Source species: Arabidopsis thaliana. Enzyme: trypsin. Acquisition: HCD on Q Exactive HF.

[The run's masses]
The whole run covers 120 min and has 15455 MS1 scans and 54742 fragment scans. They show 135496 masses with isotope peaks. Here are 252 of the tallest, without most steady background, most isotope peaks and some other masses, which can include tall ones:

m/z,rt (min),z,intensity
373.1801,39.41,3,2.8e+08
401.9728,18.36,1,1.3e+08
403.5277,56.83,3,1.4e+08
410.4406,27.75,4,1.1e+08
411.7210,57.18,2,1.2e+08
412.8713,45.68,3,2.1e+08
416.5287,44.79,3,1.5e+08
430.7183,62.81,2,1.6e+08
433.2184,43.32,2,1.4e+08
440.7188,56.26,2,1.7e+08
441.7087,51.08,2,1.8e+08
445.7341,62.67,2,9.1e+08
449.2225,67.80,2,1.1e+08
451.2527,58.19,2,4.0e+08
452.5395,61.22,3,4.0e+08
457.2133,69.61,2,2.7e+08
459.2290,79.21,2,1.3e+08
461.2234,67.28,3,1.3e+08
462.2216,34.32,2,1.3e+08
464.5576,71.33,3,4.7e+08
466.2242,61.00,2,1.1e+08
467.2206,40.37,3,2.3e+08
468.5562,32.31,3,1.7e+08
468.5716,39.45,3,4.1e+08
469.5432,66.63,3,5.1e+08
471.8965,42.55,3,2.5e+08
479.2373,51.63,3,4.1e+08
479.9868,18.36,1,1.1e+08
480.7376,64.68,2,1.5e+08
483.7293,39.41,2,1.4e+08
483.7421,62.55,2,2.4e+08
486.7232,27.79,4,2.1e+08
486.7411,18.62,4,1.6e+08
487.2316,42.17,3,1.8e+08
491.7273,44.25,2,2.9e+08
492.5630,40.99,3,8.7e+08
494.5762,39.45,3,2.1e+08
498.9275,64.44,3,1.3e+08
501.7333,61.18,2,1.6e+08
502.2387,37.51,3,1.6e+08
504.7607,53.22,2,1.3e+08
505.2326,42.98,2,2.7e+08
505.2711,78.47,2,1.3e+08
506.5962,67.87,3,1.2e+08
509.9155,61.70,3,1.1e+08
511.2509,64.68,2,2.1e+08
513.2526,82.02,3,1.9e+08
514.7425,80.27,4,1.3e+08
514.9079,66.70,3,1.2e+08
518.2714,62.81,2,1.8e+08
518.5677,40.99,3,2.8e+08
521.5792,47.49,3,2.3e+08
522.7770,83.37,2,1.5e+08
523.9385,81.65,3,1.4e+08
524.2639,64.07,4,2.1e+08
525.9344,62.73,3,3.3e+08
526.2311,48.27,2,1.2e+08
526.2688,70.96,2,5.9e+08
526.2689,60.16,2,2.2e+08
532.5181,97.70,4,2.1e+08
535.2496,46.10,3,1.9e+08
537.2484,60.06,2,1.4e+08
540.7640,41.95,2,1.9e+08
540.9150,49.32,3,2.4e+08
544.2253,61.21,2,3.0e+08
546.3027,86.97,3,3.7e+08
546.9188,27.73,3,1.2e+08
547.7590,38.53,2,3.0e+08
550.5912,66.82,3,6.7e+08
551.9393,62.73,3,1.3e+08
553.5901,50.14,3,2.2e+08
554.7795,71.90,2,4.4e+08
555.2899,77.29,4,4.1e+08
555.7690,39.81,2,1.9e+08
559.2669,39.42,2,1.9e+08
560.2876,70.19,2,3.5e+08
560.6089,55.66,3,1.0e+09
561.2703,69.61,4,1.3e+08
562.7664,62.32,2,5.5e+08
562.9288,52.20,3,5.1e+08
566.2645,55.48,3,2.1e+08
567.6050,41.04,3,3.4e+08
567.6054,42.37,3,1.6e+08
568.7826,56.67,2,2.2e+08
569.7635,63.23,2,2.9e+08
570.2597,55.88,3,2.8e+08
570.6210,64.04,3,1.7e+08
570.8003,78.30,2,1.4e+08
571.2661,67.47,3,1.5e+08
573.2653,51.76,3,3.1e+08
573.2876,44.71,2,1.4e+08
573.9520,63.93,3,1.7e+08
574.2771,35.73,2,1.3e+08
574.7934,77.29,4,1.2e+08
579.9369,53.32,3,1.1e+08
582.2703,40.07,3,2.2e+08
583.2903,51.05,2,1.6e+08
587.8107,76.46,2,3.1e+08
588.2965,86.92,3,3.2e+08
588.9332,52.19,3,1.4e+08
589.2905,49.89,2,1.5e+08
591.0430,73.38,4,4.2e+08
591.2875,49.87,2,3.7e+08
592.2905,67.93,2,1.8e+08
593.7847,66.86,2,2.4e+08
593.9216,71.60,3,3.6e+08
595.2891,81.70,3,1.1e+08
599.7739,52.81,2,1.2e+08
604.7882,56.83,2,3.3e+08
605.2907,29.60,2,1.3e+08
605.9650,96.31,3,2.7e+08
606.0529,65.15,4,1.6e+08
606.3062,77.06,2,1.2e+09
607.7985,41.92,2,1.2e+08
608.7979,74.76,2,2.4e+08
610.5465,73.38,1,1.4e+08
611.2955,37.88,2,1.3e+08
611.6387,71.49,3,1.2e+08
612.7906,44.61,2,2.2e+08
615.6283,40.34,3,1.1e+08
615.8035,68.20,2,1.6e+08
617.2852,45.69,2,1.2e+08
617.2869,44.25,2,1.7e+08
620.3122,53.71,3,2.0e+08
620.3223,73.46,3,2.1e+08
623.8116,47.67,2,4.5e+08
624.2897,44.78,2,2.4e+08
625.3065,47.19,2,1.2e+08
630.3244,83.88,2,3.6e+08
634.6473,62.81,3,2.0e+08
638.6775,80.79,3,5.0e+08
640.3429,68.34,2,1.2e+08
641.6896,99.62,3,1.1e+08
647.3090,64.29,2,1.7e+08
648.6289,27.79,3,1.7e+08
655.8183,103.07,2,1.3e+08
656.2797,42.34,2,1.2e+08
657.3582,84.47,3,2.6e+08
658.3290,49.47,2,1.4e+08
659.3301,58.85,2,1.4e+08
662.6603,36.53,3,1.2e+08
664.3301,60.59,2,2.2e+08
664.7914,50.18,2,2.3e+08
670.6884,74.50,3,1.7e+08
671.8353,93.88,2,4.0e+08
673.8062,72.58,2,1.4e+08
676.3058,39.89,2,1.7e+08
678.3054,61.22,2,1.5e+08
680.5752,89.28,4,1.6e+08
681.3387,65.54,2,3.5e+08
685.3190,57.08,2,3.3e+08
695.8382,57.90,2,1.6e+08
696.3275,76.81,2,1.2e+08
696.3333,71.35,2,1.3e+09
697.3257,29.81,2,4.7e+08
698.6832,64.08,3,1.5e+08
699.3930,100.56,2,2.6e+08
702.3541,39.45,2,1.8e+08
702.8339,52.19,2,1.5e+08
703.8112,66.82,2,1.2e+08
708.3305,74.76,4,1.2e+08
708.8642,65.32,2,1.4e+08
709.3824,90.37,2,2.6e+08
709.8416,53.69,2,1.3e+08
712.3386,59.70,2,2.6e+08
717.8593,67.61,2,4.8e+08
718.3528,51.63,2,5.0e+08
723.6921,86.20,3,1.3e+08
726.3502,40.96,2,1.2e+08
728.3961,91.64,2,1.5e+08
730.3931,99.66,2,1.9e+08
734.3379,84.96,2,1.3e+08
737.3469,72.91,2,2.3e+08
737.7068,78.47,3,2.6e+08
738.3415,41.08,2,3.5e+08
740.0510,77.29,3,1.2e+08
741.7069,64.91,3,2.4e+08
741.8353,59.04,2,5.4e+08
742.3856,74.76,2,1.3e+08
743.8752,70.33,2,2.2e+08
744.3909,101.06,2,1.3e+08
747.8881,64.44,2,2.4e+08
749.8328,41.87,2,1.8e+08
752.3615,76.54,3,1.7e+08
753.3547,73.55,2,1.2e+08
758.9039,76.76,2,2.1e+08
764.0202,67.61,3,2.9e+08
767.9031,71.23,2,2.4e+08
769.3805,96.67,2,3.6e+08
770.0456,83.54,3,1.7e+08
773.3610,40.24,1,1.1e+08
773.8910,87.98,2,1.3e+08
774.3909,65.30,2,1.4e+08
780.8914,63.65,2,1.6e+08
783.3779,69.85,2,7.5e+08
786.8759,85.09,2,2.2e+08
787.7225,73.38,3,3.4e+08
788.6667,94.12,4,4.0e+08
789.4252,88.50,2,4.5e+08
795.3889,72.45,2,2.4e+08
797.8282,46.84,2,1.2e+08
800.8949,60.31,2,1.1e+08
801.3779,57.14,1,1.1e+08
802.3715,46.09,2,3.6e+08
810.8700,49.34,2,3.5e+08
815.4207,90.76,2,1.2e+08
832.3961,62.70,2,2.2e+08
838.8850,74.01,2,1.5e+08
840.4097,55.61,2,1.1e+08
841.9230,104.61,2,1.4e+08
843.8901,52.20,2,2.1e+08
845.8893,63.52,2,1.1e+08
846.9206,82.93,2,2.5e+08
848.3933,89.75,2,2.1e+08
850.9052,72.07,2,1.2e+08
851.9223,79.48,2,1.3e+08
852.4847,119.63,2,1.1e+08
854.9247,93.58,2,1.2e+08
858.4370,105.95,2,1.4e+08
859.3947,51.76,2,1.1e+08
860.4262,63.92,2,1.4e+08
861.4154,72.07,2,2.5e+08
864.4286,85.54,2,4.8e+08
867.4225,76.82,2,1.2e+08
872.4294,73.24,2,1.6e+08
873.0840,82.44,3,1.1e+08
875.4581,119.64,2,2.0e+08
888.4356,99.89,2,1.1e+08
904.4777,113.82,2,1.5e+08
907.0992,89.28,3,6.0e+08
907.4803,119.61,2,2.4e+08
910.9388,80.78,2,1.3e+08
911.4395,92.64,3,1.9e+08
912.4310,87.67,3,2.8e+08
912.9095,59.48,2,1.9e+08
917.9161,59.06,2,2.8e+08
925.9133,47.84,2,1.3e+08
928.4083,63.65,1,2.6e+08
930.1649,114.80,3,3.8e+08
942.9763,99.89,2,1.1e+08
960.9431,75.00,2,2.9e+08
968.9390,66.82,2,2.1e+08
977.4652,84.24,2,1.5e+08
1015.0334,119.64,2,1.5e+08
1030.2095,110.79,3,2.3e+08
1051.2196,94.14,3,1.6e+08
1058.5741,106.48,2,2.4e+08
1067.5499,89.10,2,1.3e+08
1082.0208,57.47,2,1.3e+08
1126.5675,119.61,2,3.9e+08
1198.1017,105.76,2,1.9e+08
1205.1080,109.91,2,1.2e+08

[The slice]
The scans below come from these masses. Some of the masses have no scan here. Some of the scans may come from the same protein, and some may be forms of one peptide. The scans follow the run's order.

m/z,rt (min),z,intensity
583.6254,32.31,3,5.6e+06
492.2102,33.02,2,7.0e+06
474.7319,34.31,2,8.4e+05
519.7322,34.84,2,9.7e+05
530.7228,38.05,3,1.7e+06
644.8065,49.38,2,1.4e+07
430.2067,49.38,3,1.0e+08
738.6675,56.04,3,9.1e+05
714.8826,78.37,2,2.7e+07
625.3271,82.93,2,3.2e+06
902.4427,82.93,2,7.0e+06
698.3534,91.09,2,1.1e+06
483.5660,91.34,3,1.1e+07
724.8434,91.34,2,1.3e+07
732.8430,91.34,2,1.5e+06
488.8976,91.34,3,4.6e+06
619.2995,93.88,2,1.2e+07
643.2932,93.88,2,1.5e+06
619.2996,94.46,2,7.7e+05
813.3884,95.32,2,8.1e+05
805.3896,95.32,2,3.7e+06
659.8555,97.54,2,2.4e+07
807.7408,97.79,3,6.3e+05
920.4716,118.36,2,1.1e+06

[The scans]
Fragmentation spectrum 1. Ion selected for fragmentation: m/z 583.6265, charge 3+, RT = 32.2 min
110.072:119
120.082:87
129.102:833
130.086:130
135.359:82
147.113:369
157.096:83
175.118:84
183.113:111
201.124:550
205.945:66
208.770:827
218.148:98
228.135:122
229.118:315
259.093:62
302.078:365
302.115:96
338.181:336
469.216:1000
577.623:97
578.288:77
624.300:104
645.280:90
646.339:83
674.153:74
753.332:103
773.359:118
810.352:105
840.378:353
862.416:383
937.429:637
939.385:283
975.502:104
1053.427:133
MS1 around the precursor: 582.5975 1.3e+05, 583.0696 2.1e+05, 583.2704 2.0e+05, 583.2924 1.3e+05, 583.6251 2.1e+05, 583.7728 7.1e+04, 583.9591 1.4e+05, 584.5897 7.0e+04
Match: KEEEEKISEEEVAAK as its M+1 isotope (high)
Marked peaks: 129.102 y1-H2O, 130.086 y1-NH3, 147.113 y1, 201.124 y2-NH3, 218.148 y2, 577.623 precursor-NH3^3+, 645.280 b5, 646.339 y6, 773.359 b6, 862.416 y8, 975.502 y9

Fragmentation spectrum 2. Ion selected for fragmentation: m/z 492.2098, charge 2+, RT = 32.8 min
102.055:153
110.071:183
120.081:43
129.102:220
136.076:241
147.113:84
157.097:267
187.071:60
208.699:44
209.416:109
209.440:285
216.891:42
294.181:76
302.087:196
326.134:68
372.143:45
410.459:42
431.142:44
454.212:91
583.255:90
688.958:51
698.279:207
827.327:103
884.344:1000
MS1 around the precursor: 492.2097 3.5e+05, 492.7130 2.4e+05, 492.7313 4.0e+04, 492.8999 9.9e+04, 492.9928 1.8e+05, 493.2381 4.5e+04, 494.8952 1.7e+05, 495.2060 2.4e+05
Match: VGEDEC(cam)FK (very high)
Marked peaks: 102.055 imm. E, 120.081 imm. F, 129.102 a2, 147.113 y1, 157.097 b2, 187.071 internal GE, 294.181 y2, 431.142 internal GEDE, 454.212 y3, 583.255 y4, 698.279 y5, 827.327 y6, 884.344 y7

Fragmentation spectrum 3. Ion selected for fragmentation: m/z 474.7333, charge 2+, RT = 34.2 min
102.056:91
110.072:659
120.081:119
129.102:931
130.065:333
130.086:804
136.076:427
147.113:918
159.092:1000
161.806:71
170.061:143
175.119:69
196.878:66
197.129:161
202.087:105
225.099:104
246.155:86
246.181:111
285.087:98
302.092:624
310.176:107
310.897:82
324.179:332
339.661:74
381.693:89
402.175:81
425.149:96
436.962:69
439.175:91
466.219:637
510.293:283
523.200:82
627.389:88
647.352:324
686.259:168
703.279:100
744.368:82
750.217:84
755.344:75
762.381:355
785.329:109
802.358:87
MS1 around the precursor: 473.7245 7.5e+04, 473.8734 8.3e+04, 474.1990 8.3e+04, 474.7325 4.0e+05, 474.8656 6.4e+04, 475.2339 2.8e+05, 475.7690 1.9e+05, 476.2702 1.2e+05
Match: WDHTYVK (very high)
Marked peaks: 110.072 imm. H, 129.102 y1-H2O, 130.086 y1-NH3, 136.076 imm. Y, 147.113 y1, 159.092 imm. W, 246.181 y2, 324.179 y5^2+, 381.693 y6^2+, 402.175 internal HTY, 439.175 b3, 466.219 precursor-NH3^2+, 510.293 y4, 647.352 y5, 703.279 b5, 744.368 y6-H2O, 762.381 y6, 802.358 b6

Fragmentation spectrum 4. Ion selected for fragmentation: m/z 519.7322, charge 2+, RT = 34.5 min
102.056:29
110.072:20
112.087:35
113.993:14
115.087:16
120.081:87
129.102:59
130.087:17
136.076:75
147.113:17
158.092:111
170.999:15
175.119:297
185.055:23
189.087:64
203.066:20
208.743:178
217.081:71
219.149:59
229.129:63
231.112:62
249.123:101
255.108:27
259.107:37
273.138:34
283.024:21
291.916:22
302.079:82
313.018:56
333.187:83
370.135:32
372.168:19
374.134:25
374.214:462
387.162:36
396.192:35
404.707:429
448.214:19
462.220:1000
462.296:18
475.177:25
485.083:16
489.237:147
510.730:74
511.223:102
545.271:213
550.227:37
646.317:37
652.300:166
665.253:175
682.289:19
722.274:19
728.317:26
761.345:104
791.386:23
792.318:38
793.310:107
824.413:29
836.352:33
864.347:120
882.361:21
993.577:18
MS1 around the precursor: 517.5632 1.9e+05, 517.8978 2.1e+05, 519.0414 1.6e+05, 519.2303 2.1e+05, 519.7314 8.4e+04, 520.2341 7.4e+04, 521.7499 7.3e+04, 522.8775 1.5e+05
Match: DDRYDGAAR (very high)
Marked peaks: 112.087 imm. R-NH3, 136.076 imm. Y, 158.092 y1-NH3, 175.119 y1, 203.066 a2, 229.129 y2-NH3, 370.135 b3-NH3, 374.214 y4, 387.162 b3, 396.192 y7-NH3^2+, 404.707 y7^2+, 462.220 y8^2+, 489.237 y5, 510.730 precursor-H2O^2+, 511.223 precursor-NH3^2+, 550.227 b4, 652.300 y6, 665.253 b5, 722.274 b6, 791.386 y7-NH3, 793.310 b7, 836.352 a8, 864.347 b8

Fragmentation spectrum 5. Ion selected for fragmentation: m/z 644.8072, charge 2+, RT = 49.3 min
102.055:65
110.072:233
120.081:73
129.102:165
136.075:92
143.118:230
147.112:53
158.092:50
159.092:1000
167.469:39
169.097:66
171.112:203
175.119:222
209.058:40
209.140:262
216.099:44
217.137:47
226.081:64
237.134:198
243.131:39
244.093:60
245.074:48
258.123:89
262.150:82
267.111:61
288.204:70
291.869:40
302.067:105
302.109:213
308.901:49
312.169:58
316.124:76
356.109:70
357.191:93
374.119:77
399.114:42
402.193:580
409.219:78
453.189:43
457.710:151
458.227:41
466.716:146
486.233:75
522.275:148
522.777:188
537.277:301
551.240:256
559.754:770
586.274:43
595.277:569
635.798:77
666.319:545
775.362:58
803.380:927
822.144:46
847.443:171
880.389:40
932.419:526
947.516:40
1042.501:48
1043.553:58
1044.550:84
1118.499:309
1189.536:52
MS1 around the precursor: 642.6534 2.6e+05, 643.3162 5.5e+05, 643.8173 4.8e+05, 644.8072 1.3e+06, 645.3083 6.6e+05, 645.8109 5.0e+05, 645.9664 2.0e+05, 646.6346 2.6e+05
Match: VAWEHEQFSR (very high)
Marked peaks: 102.055 imm. E, 110.072 imm. H, 120.081 imm. F, 143.118 a2, 158.092 y1-NH3, 159.092 imm. W, 171.112 b2, 175.119 y1, 258.123 internal AW, 262.150 y2, 267.111 internal EH, 357.191 b3, 402.193 y6^2+, 409.219 y3, 453.189 internal WEH, 457.710 y7-H2O^2+, 466.716 y7^2+, 486.233 b4, 537.277 y4, 551.240 y8-NH3^2+, 559.754 y8^2+, 595.277 y9^2+, 635.798 precursor-H2O^2+, 666.319 y5, 803.380 y6, 880.389 b7, 932.419 y7, 1118.499 y8, 1189.536 y9

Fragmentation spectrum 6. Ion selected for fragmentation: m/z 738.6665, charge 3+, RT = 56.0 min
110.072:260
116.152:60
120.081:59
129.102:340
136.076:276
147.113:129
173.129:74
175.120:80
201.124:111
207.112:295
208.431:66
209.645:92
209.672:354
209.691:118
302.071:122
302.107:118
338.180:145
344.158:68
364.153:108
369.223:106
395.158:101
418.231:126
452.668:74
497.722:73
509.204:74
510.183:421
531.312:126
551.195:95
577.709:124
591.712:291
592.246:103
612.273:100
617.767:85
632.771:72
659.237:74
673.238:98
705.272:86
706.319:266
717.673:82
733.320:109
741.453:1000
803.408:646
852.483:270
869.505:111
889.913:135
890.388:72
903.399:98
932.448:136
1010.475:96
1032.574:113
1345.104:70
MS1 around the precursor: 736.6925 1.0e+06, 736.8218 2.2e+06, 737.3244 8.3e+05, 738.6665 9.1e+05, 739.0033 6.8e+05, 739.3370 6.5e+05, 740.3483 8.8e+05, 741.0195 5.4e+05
Match: KC(cam)M(ox)DEHSDYYQPILAAEK (very high)
Marked peaks: 110.072 imm. H, 129.102 y1-H2O, 136.076 imm. Y, 147.113 y1, 418.231 y4, 452.668 b7^2+, 510.183 b8^2+, 531.312 y5, 551.195 b4, 591.712 b9^2+, 673.238 b10^2+, 741.453 y7, 852.483 y8-NH3, 869.505 y8, 889.913 y15^2+, 1032.574 y9

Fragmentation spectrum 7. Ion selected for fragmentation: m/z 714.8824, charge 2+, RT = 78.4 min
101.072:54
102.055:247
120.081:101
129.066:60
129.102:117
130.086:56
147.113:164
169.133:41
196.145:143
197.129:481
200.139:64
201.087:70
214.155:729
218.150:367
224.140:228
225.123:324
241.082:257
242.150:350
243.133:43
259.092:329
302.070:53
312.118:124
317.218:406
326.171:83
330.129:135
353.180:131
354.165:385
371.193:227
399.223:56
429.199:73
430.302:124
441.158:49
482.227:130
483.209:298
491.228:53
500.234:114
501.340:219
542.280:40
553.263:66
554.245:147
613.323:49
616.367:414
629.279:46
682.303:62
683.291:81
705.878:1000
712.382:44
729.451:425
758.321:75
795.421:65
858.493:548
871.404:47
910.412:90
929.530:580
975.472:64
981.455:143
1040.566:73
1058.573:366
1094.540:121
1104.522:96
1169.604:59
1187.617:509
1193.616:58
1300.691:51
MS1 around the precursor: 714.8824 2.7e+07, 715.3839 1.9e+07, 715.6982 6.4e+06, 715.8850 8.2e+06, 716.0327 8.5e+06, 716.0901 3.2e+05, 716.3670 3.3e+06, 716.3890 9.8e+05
Match: QLEEAEIDAIVAK (very high)
Marked peaks: 101.072 a1, 102.055 imm. E, 129.102 y1-H2O, 130.086 y1-NH3, 147.113 y1, 200.139 y2-H2O, 201.087 internal EA, 214.155 a2, 218.150 y2, 224.140 b2-H2O, 225.123 b2-NH3, 241.082 internal EE-H2O, 242.150 b2, 243.133 internal LE, 259.092 internal EE, 312.118 internal EEA-H2O, 317.218 y3, 330.129 internal EEA, 353.180 b3-H2O, 354.165 b3-NH3, 371.193 b3, 399.223 internal DAIV, 429.199 internal AEID, 430.302 y4, 482.227 b4-H2O, 483.209 b4-NH3, 500.234 b4, 501.340 y5, 553.263 b5-H2O, 554.245 b5-NH3, 616.367 y6, 682.303 b6-H2O, 683.291 b6-NH3, 705.878 precursor-H2O^2+, 729.451 y7, 858.493 y8, 910.412 b8-H2O, 929.530 y9, 981.455 b9-H2O, 1040.566 y10-H2O, 1058.573 y10, 1094.540 b10-H2O, 1169.604 y11-H2O, 1187.617 y11, 1300.691 y12

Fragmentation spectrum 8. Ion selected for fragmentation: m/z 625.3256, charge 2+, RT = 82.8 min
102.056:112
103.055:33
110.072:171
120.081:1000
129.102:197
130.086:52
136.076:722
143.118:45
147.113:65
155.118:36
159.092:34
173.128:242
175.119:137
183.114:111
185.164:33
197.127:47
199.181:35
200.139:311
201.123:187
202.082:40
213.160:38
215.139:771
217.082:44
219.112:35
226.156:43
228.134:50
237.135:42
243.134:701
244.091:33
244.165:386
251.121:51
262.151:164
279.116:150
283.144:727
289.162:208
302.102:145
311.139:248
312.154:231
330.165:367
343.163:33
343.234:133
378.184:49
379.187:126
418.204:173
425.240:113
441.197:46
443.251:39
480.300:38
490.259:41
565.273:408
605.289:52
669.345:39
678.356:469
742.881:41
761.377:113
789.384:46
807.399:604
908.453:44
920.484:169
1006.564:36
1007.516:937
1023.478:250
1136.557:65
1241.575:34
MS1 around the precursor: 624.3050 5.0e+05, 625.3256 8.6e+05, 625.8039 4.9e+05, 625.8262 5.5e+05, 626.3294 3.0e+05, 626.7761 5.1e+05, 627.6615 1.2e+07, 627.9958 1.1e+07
Match: LESLELFENR (very high)
Marked peaks: 102.056 imm. E, 120.081 imm. F, 173.128 internal SL-CO, 175.119 y1, 183.114 internal SL-H2O, 201.123 internal SL, 215.139 a2, 217.082 internal ES, 243.134 b2, 244.091 internal EN, 289.162 y2, 312.154 b3-H2O, 330.165 b3, 418.204 y3, 425.240 b4-H2O, 443.251 b4, 565.273 y4, 678.356 y5, 789.384 y6-H2O, 807.399 y6, 920.484 y7, 1007.516 y8, 1136.557 y9

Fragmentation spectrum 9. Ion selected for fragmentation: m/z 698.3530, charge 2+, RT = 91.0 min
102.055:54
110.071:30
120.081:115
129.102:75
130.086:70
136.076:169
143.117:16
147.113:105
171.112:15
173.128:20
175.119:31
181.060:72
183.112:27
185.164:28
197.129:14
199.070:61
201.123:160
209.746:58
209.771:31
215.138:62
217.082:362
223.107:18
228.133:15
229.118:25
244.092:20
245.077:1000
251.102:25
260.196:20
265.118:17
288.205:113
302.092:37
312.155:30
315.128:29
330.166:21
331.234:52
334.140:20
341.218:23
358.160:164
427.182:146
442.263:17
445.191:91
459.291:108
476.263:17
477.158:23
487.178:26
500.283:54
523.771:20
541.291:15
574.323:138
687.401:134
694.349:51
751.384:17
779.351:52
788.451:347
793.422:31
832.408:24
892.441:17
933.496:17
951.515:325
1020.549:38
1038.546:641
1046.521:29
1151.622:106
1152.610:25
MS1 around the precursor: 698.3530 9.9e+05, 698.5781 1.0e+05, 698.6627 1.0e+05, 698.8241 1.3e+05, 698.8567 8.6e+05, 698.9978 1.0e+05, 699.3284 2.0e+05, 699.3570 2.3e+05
Match: DEISYTIDQALK (very high)
Marked peaks: 102.055 imm. E, 129.102 y1-H2O, 130.086 y1-NH3, 136.076 imm. Y, 147.113 y1, 173.128 internal IS-CO, 183.112 internal IS-H2O, 197.129 internal TI-H2O, 201.123 internal IS, 215.138 internal TI, 217.082 a2, 223.107 internal SY-CO, 229.118 internal ID, 244.092 internal DQ, 245.077 b2, 251.102 internal SY, 260.196 y2, 265.118 internal YT, 315.128 internal DQA, 330.166 a3, 331.234 y3, 358.160 b3, 427.182 b4-H2O, 442.263 y4-NH3, 445.191 b4, 459.291 y4, 476.263 y8^2+, 574.323 y5, 687.401 y6, 788.451 y7, 933.496 y8-H2O, 951.515 y8, 1038.546 y9, 1151.622 y10

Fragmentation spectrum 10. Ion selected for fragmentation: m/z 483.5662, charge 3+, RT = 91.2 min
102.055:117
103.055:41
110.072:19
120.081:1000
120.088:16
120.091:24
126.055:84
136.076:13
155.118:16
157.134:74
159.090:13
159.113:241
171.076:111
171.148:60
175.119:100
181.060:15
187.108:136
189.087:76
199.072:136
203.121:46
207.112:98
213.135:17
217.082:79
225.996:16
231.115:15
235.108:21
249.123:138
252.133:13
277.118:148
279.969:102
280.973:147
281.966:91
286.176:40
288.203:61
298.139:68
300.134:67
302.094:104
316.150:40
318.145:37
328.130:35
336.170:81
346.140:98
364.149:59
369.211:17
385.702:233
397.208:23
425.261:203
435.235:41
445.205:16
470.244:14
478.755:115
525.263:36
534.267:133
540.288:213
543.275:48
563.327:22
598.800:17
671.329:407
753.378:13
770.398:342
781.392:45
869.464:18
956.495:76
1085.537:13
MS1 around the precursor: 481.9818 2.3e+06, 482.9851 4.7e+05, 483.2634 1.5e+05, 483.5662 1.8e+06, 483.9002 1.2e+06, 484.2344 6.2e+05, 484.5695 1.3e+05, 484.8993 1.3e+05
Match: ESFESVVMDHLR (very high)
Marked peaks: 102.055 a1, 110.072 imm. H, 120.081 imm. F, 159.113 internal SV-CO, 175.119 y1, 187.108 internal SV, 189.087 a2, 199.072 b2-H2O, 203.121 internal VM-CO, 207.112 internal SF-CO, 213.135 y3^2+, 217.082 b2, 231.115 internal VM, 235.108 internal SF, 249.123 internal FE-CO, 277.118 internal FE, 286.176 internal SVV, 288.203 y2, 298.139 internal ESV-H2O, 316.150 internal ESV, 336.170 y5^2+, 346.140 b3-H2O, 364.149 b3, 385.702 y6^2+, 425.261 y3, 435.235 y7^2+, 470.244 y8-NH3^2+, 478.755 y8^2+, 534.267 y9-H2O^2+, 540.288 y4, 543.275 y9^2+, 671.329 y5, 753.378 y6-NH3, 770.398 y6, 869.464 y7, 956.495 y8, 1085.537 y9

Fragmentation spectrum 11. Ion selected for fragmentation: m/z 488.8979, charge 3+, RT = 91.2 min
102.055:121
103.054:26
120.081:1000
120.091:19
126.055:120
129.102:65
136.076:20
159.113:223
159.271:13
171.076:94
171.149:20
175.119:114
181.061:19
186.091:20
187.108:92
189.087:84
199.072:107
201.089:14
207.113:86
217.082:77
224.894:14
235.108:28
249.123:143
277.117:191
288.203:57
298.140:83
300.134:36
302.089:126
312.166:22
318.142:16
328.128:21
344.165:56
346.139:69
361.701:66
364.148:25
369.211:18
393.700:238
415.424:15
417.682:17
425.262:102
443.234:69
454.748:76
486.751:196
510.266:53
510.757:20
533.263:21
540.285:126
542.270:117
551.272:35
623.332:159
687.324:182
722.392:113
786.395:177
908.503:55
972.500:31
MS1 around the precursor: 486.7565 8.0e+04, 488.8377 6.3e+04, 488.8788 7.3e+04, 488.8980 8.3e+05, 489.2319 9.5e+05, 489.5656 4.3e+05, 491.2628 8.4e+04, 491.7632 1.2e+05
Relative to scan 10, the neutral mass is about 16.00 Da heavier. The peaks in common include scan 10's b2, b3, y1, y2, y3 and y4. Shifted by that mass, divided by the ion's charge: that scan's y5 to 687.324, y5^2+ to 344.165, y6 to 786.395, y6^2+ to 393.700, y7^2+ to 443.234.
Match: ESFESVVM(ox)DHLR (very high)
Marked peaks: 102.055 a1, 120.081 imm. F, 159.113 internal SV-CO, 175.119 y1, 187.108 internal SV, 189.087 a2, 199.072 b2-H2O, 207.113 internal SF-CO, 217.082 b2, 235.108 internal SF, 249.123 internal FE-CO, 277.117 internal FE, 288.203 y2, 312.166 y5-CH4SO^2+, 344.165 y5^2+, 346.139 b3-H2O, 361.701 y6-CH4SO^2+, 364.148 b3, 393.700 y6^2+, 425.262 y3, 443.234 y7^2+, 454.748 y8-CH4SO^2+, 486.751 y8^2+, 540.285 y4, 542.270 y9-H2O^2+, 551.272 y9^2+, 687.324 y5, 722.392 y6-CH4SO, 786.395 y6, 972.500 y8

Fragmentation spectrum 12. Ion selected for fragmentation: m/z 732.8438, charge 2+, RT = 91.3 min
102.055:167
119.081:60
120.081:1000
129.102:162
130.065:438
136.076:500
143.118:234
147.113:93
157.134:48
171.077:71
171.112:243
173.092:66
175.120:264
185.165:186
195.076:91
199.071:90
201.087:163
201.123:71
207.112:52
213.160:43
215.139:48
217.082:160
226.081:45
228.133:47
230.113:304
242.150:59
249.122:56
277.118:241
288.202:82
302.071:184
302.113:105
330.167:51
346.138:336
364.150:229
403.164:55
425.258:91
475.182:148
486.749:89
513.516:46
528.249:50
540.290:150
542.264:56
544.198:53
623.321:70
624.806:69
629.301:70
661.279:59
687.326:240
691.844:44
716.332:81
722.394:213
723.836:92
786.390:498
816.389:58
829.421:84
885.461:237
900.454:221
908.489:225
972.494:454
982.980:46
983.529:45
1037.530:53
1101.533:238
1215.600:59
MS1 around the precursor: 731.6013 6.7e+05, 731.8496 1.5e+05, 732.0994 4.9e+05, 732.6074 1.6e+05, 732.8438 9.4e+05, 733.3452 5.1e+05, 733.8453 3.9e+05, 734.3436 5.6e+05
Same neutral mass as scan 11, in a different charge state and at about the same time. Recurring here: that scan's y1, y2, y3, y4, y5, y6, y8 and y8^2+.
Match: ESFESVVM(ox)DHLR (very high)
Marked peaks: 102.055 a1, 120.081 imm. F, 175.120 y1, 199.071 b2-H2O, 217.082 b2, 249.122 internal FE-CO, 277.118 internal FE, 288.202 y2, 346.138 b3-H2O, 364.150 b3, 425.258 y3, 475.182 b4-H2O, 486.749 y8^2+, 540.290 y4, 542.264 y9-H2O^2+, 623.321 y5-CH4SO, 624.806 y10^2+, 661.279 b6-H2O, 687.326 y5, 722.394 y6-CH4SO, 723.836 precursor-H2O^2+, 786.390 y6, 885.461 y7, 908.489 y8-CH4SO, 972.494 y8, 1101.533 y9

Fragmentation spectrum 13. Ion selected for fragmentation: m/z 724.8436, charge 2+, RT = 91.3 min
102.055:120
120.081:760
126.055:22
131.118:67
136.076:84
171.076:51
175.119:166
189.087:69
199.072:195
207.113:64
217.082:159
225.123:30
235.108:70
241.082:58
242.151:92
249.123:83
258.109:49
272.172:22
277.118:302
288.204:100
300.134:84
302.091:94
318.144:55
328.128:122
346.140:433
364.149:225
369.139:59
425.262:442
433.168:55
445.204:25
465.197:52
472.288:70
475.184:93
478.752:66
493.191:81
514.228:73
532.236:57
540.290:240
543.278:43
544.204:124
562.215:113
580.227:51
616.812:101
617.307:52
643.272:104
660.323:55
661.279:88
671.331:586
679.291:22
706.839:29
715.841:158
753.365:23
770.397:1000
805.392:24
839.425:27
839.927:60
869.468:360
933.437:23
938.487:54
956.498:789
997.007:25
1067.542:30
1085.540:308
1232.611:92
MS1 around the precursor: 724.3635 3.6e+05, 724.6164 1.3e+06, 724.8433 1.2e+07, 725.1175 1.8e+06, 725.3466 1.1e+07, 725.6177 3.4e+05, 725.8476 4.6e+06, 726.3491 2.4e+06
Same neutral mass as scan 10, at another charge and at about the same time. Recurring here: that scan's y4, y5, y6, y7, y8, y8^2+, y9 and y9^2+.
Match: ESFESVVMDHLR (very high)
Marked peaks: 102.055 a1, 120.081 imm. F, 175.119 y1, 189.087 a2, 199.072 b2-H2O, 207.113 internal SF-CO, 217.082 b2, 235.108 internal SF, 249.123 internal FE-CO, 277.118 internal FE, 288.204 y2, 346.140 b3-H2O, 364.149 b3, 425.262 y3, 465.197 a4, 475.184 b4-H2O, 478.752 y8^2+, 493.191 b4, 540.290 y4, 543.278 y9^2+, 562.215 b5-H2O, 580.227 b5, 616.812 y10^2+, 660.323 y11^2+, 661.279 b6-H2O, 671.331 y5, 679.291 b6, 715.841 precursor-H2O^2+, 753.365 y6-NH3, 770.397 y6, 869.468 y7, 938.487 y8-H2O, 956.498 y8, 1067.542 y9-H2O, 1085.540 y9, 1232.611 y10

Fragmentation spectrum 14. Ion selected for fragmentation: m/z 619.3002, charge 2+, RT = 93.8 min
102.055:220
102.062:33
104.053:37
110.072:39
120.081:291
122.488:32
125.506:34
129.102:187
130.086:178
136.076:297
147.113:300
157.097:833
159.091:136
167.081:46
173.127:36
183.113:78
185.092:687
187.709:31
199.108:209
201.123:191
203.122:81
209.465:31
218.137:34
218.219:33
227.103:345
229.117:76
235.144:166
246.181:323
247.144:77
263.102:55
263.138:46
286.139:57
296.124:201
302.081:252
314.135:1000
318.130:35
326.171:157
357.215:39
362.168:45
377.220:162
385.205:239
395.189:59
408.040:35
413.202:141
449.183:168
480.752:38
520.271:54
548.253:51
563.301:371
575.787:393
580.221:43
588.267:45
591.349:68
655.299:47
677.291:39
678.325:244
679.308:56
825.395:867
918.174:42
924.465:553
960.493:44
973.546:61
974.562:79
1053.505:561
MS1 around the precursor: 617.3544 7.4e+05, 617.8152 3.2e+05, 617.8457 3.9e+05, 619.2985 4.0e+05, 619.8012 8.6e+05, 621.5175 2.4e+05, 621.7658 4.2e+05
Match: SPEVFDWMVK (very high)
Marked peaks: 102.055 imm. E, 104.053 imm. M, 120.081 imm. F, 129.102 y1-H2O, 130.086 y1-NH3, 147.113 y1, 157.097 a2, 159.091 imm. W, 167.081 b2-H2O, 185.092 b2, 199.108 internal PE-CO, 201.123 internal EV-CO, 227.103 internal PE, 229.117 internal EV, 246.181 y2, 247.144 internal VF, 263.102 internal FD, 286.139 a3, 296.124 b3-H2O, 314.135 b3, 326.171 internal PEV, 362.168 internal VFD, 377.220 y3, 385.205 a4, 395.189 b4-H2O, 413.202 b4, 449.183 internal FDW, 548.253 internal VFDW, 563.301 y4, 575.787 y9^2+, 580.221 internal FDWM, 588.267 internal PEVFD, 678.325 y5, 825.395 y6, 924.465 y7, 1053.505 y8

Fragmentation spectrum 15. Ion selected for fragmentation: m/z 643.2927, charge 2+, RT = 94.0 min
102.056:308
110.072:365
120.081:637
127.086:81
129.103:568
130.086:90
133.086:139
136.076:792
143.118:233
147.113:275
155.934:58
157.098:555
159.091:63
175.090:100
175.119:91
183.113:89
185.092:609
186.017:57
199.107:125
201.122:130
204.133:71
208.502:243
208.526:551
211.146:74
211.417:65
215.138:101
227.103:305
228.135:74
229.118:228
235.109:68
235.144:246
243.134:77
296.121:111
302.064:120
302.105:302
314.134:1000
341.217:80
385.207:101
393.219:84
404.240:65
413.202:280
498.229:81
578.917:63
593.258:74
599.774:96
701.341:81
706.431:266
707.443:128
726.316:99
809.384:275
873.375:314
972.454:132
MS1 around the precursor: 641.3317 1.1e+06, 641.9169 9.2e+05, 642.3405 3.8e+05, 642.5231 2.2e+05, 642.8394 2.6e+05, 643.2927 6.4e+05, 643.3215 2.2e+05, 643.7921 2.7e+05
Relative to scan 14, the neutral mass is about 47.98 Da heavier. The peaks in common include scan 14's b2, b3, b4 and y1. Moved by the same mass, divided by the ion's charge: that scan's y5 to 726.316, y6 to 873.375, y7 to 972.454, y9^2+ to 599.774.
Match: SPEVFDW(diox)M(ox)VK (high)
Marked peaks: 102.056 imm. E, 120.081 imm. F, 129.103 y1-H2O, 130.086 y1-NH3, 147.113 y1, 157.098 a2, 159.091 imm. W, 185.092 b2, 296.121 b3-H2O, 314.134 b3, 385.207 a4, 393.219 y3, 413.202 b4, 599.774 y9^2+, 726.316 y5, 809.384 y6-CH4SO, 873.375 y6, 972.454 y7

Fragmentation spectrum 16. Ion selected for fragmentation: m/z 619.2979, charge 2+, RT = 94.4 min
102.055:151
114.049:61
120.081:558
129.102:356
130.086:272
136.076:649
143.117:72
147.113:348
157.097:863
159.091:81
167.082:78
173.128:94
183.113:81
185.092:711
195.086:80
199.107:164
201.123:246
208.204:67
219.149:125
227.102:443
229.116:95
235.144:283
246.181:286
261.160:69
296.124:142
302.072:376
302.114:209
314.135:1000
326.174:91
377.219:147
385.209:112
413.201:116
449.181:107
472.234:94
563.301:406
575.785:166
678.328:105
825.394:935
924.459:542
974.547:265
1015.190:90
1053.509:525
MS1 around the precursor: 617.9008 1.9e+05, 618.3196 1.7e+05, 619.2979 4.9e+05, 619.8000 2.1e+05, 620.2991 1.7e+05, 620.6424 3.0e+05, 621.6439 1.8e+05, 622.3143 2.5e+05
The same precursor as scan 14. The peaks in common include scan 14's y2, y3, y4, y5, y6, y7, y8 and y9^2+.
Match: SPEVFDWMVK (very high)
Marked peaks: 102.055 imm. E, 120.081 imm. F, 129.102 y1-H2O, 130.086 y1-NH3, 147.113 y1, 157.097 a2, 159.091 imm. W, 167.082 b2-H2O, 185.092 b2, 199.107 internal PE-CO, 201.123 internal EV-CO, 227.102 internal PE, 229.116 internal EV, 246.181 y2, 296.124 b3-H2O, 302.114 internal DW, 314.135 b3, 377.219 y3, 385.209 a4, 413.201 b4, 449.181 internal FDW, 563.301 y4, 575.785 y9^2+, 678.328 y5, 825.394 y6, 924.459 y7, 1053.509 y8

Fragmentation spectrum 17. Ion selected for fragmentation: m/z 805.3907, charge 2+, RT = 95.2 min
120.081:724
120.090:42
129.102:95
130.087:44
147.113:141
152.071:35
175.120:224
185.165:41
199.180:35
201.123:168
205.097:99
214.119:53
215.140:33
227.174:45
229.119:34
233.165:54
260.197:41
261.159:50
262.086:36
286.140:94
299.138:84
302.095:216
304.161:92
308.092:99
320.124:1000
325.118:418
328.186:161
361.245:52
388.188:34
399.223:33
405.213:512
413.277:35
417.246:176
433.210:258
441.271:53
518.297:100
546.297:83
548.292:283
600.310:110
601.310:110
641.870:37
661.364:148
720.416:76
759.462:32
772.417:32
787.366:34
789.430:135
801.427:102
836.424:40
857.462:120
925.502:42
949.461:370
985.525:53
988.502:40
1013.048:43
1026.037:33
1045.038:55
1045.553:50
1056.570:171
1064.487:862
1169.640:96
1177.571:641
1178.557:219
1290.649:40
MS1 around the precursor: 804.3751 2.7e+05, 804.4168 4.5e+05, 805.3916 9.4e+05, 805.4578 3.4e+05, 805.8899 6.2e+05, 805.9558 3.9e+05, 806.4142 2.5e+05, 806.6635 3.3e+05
Match: FGDILDC(cam)QIMLER (very high)
Marked peaks: 120.081 imm. F, 175.120 y1, 199.180 internal IL-CO, 201.123 internal DI-CO, 205.097 b2, 227.174 internal IL, 229.119 internal DI, 286.140 internal GDI, 304.161 y2, 320.124 b3, 399.223 internal GDIL, 405.213 a4, 417.246 y3, 433.210 b4, 518.297 a5, 546.297 b5, 548.292 y4, 661.364 y5, 789.430 y6, 949.461 y7, 1064.487 y8, 1177.571 y9, 1290.649 y10

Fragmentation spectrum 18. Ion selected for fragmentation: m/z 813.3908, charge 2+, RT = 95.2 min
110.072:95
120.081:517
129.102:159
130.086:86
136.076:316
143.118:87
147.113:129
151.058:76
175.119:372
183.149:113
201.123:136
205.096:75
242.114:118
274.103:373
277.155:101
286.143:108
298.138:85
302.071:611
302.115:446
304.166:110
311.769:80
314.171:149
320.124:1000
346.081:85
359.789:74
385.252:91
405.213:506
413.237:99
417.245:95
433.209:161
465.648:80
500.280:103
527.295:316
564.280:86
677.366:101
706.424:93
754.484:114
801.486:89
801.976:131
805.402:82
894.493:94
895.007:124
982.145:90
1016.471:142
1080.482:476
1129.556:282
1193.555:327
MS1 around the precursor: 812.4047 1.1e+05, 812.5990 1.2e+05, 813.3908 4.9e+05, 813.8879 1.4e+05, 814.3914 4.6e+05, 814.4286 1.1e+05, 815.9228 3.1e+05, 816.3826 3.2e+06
Compared with scan 17, the neutral mass is about 16.00 Da heavier. The peaks in common include scan 17's b2, b3, b4, y1 and y3. Shifted by that mass: scan 17's y4 to 564.280, y5 to 677.366, y8 to 1080.482, y9 to 1193.555.
Match: FGDILDC(cam)QIM(ox)LER (high)
Marked peaks: 120.081 imm. F, 175.119 y1, 205.096 b2, 302.115 b3-H2O, 320.124 b3, 405.213 a4, 417.245 y3, 433.209 b4, 500.280 y4-CH4SO, 564.280 y4, 677.366 y5, 1080.482 y8, 1193.555 y9

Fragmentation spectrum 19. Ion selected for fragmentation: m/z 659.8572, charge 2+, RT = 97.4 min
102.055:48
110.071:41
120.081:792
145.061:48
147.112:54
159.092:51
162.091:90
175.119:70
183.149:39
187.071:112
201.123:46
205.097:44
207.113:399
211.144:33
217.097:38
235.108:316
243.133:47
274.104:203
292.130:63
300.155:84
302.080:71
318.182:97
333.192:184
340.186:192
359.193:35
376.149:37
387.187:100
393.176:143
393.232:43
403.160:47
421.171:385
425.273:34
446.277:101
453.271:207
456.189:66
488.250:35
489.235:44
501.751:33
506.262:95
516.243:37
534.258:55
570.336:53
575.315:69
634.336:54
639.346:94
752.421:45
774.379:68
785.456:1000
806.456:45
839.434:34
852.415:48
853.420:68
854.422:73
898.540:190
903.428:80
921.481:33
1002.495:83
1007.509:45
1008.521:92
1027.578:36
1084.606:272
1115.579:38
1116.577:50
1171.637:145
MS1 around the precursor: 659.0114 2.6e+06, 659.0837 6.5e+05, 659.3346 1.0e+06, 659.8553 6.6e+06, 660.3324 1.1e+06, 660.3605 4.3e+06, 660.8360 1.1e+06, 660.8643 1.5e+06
Match: FSGEIPIEIWK (very high)
Marked peaks: 102.055 imm. E, 120.081 imm. F, 145.061 internal SG, 147.112 y1, 159.092 imm. W, 183.149 internal IP-CO, 187.071 internal GE, 207.113 a2, 211.144 internal IP, 217.097 b2-H2O, 235.108 b2, 243.133 internal EI, 274.104 internal SGE, 292.130 b3, 300.155 internal GEI, 333.192 y2, 340.186 internal EIP, 387.187 internal SGEI, 393.176 a4, 393.232 y6^2+, 403.160 b4-H2O, 421.171 b4, 446.277 y3, 453.271 internal EIPI, 506.262 a5, 516.243 b5-H2O, 534.258 b5, 575.315 y4, 639.346 internal PIEIW, 785.456 y6, 898.540 y7, 1027.578 y8, 1084.606 y9, 1171.637 y10

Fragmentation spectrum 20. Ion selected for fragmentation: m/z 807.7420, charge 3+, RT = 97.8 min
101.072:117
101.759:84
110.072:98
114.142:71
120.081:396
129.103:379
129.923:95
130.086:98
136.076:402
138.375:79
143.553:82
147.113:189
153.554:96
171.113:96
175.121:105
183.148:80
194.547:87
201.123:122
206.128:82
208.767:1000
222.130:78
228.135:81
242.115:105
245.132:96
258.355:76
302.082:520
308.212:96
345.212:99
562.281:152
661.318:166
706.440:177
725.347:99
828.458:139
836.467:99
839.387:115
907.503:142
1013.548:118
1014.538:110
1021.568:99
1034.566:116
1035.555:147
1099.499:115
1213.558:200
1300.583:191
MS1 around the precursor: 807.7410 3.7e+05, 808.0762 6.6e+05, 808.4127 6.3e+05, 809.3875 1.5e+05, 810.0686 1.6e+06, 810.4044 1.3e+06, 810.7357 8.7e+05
Match: GKYNLLFALTSGGPYNYEGTQK (high)
Marked peaks: 101.072 imm. Q, 120.081 imm. F, 129.103 y1-H2O, 130.086 y1-NH3, 136.076 imm. Y, 147.113 y1, 562.281 y5, 725.347 y6, 836.467 b7, 839.387 y7, 907.503 b8, 1099.499 y9, 1213.558 y11, 1300.583 y12

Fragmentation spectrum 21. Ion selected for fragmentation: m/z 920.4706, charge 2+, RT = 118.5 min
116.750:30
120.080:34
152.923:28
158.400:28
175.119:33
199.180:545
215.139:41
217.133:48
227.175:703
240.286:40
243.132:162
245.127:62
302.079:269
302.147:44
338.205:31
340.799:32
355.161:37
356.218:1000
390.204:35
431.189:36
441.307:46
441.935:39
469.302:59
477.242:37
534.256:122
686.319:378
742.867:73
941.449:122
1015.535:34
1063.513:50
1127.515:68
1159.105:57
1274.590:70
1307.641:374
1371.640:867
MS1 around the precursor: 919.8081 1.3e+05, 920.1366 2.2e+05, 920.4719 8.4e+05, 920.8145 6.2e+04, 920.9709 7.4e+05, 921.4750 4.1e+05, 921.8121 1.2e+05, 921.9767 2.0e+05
Match: LIELPFGEFLM(ox)GSASGR (very high)
Marked peaks: 120.080 imm. F, 175.119 y1, 199.180 a2, 215.139 internal IE-CO, 217.133 internal PF-CO, 227.175 b2, 243.132 internal IE, 245.127 internal PF, 302.147 y3-NH3, 338.205 b3-H2O, 356.218 b3, 390.204 y4, 431.189 internal PFGE, 441.307 a4, 469.302 b4, 477.242 y5, 534.256 y6, 686.319 y13^2+, 742.867 y14^2+, 941.449 y9, 1063.513 y11-CH4SO, 1127.515 y11, 1274.590 y12, 1307.641 y13-CH4SO, 1371.640 y13

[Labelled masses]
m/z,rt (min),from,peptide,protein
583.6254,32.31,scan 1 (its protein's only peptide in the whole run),KEEEEKISEEEVAAK as its M+1 isotope,F16A14.27 (Q9LMF3) (rests on one peptide)
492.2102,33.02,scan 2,VGEDEC(cam)FK,RZ1C
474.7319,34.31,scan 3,WDHTYVK,SWI3A
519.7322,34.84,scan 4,DDRYDGAAR,RZ1C
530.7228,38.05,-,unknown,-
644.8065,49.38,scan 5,VAWEHEQFSR,Nicalin (A0A654FDL4)
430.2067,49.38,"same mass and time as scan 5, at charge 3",VAWEHEQFSR,Nicalin (A0A654FDL4)
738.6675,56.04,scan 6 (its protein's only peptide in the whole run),KC(cam)M(ox)DEHSDYYQPILAAEK,F16A14.27 (Q9LMF3) (rests on one peptide)
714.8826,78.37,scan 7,QLEEAEIDAIVAK,PAD2
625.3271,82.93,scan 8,LESLELFENR,PEPR1
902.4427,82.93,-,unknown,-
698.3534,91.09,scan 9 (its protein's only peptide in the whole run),DEISYTIDQALK,PUB2 (rests on one peptide)
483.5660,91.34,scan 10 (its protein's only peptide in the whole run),ESFESVVMDHLR,RGTB2 (or a close relative) (rests on one peptide)
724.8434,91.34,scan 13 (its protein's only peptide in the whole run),ESFESVVMDHLR,RGTB2 (or a close relative) (rests on one peptide)
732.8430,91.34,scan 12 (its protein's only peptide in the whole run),ESFESVVM(ox)DHLR,RGTB2 (or a close relative) (rests on one peptide)
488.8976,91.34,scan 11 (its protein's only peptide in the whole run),ESFESVVM(ox)DHLR,RGTB2 (or a close relative) (rests on one peptide)
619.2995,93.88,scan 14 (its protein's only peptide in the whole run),SPEVFDWMVK,Peptidase M20 dimerisation domain-containing protein (A0A5S9YEV2) (rests on one peptide)
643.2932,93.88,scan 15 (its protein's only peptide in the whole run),SPEVFDW(diox)M(ox)VK,Peptidase M20 dimerisation domain-containing protein (A0A5S9YEV2) (rests on one peptide)
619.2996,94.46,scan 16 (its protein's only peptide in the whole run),SPEVFDWMVK,Peptidase M20 dimerisation domain-containing protein (A0A5S9YEV2) (rests on one peptide)
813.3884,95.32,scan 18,FGDILDC(cam)QIM(ox)LER,RZ1C
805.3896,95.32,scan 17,FGDILDC(cam)QIMLER,RZ1C
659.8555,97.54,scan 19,FSGEIPIEIWK,PEPR1
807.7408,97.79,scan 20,GKYNLLFALTSGGPYNYEGTQK,Nicalin (A0A654FDL4)
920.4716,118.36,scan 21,LIELPFGEFLM(ox)GSASGR,SWI3A

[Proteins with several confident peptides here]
- Scans 1 and 6: 2 peptides of F16A14.27 (Q9LMF3). These scans cover residues 127-144 and 160-174 of its 318 residues.
- Scans 2, 4, 17 and 18: 3 peptides of Glycine-rich RNA-binding protein RZ1C (RZ1C, Q8RWN5). These scans cover residues 30-42, 123-130 and 186-194 of its 310 residues.
- Scans 3 and 21: 2 peptides of SWI/SNF complex subunit SWI3A (SWI3A, Q8W475). These scans cover residues 266-282 and 506-512 of its 512 residues.
- Scans 5 and 20: 2 peptides of Nicalin (At3g44330, A0A654FDL4). These scans cover residues 273-294 and 368-377 of its 565 residues.
- Scans 8 and 19: 2 peptides of Leucine-rich repeat receptor-like protein kinase PEPR1 (PEPR1, Q9SSL9). These scans cover residues 365-385 of its 1123 residues.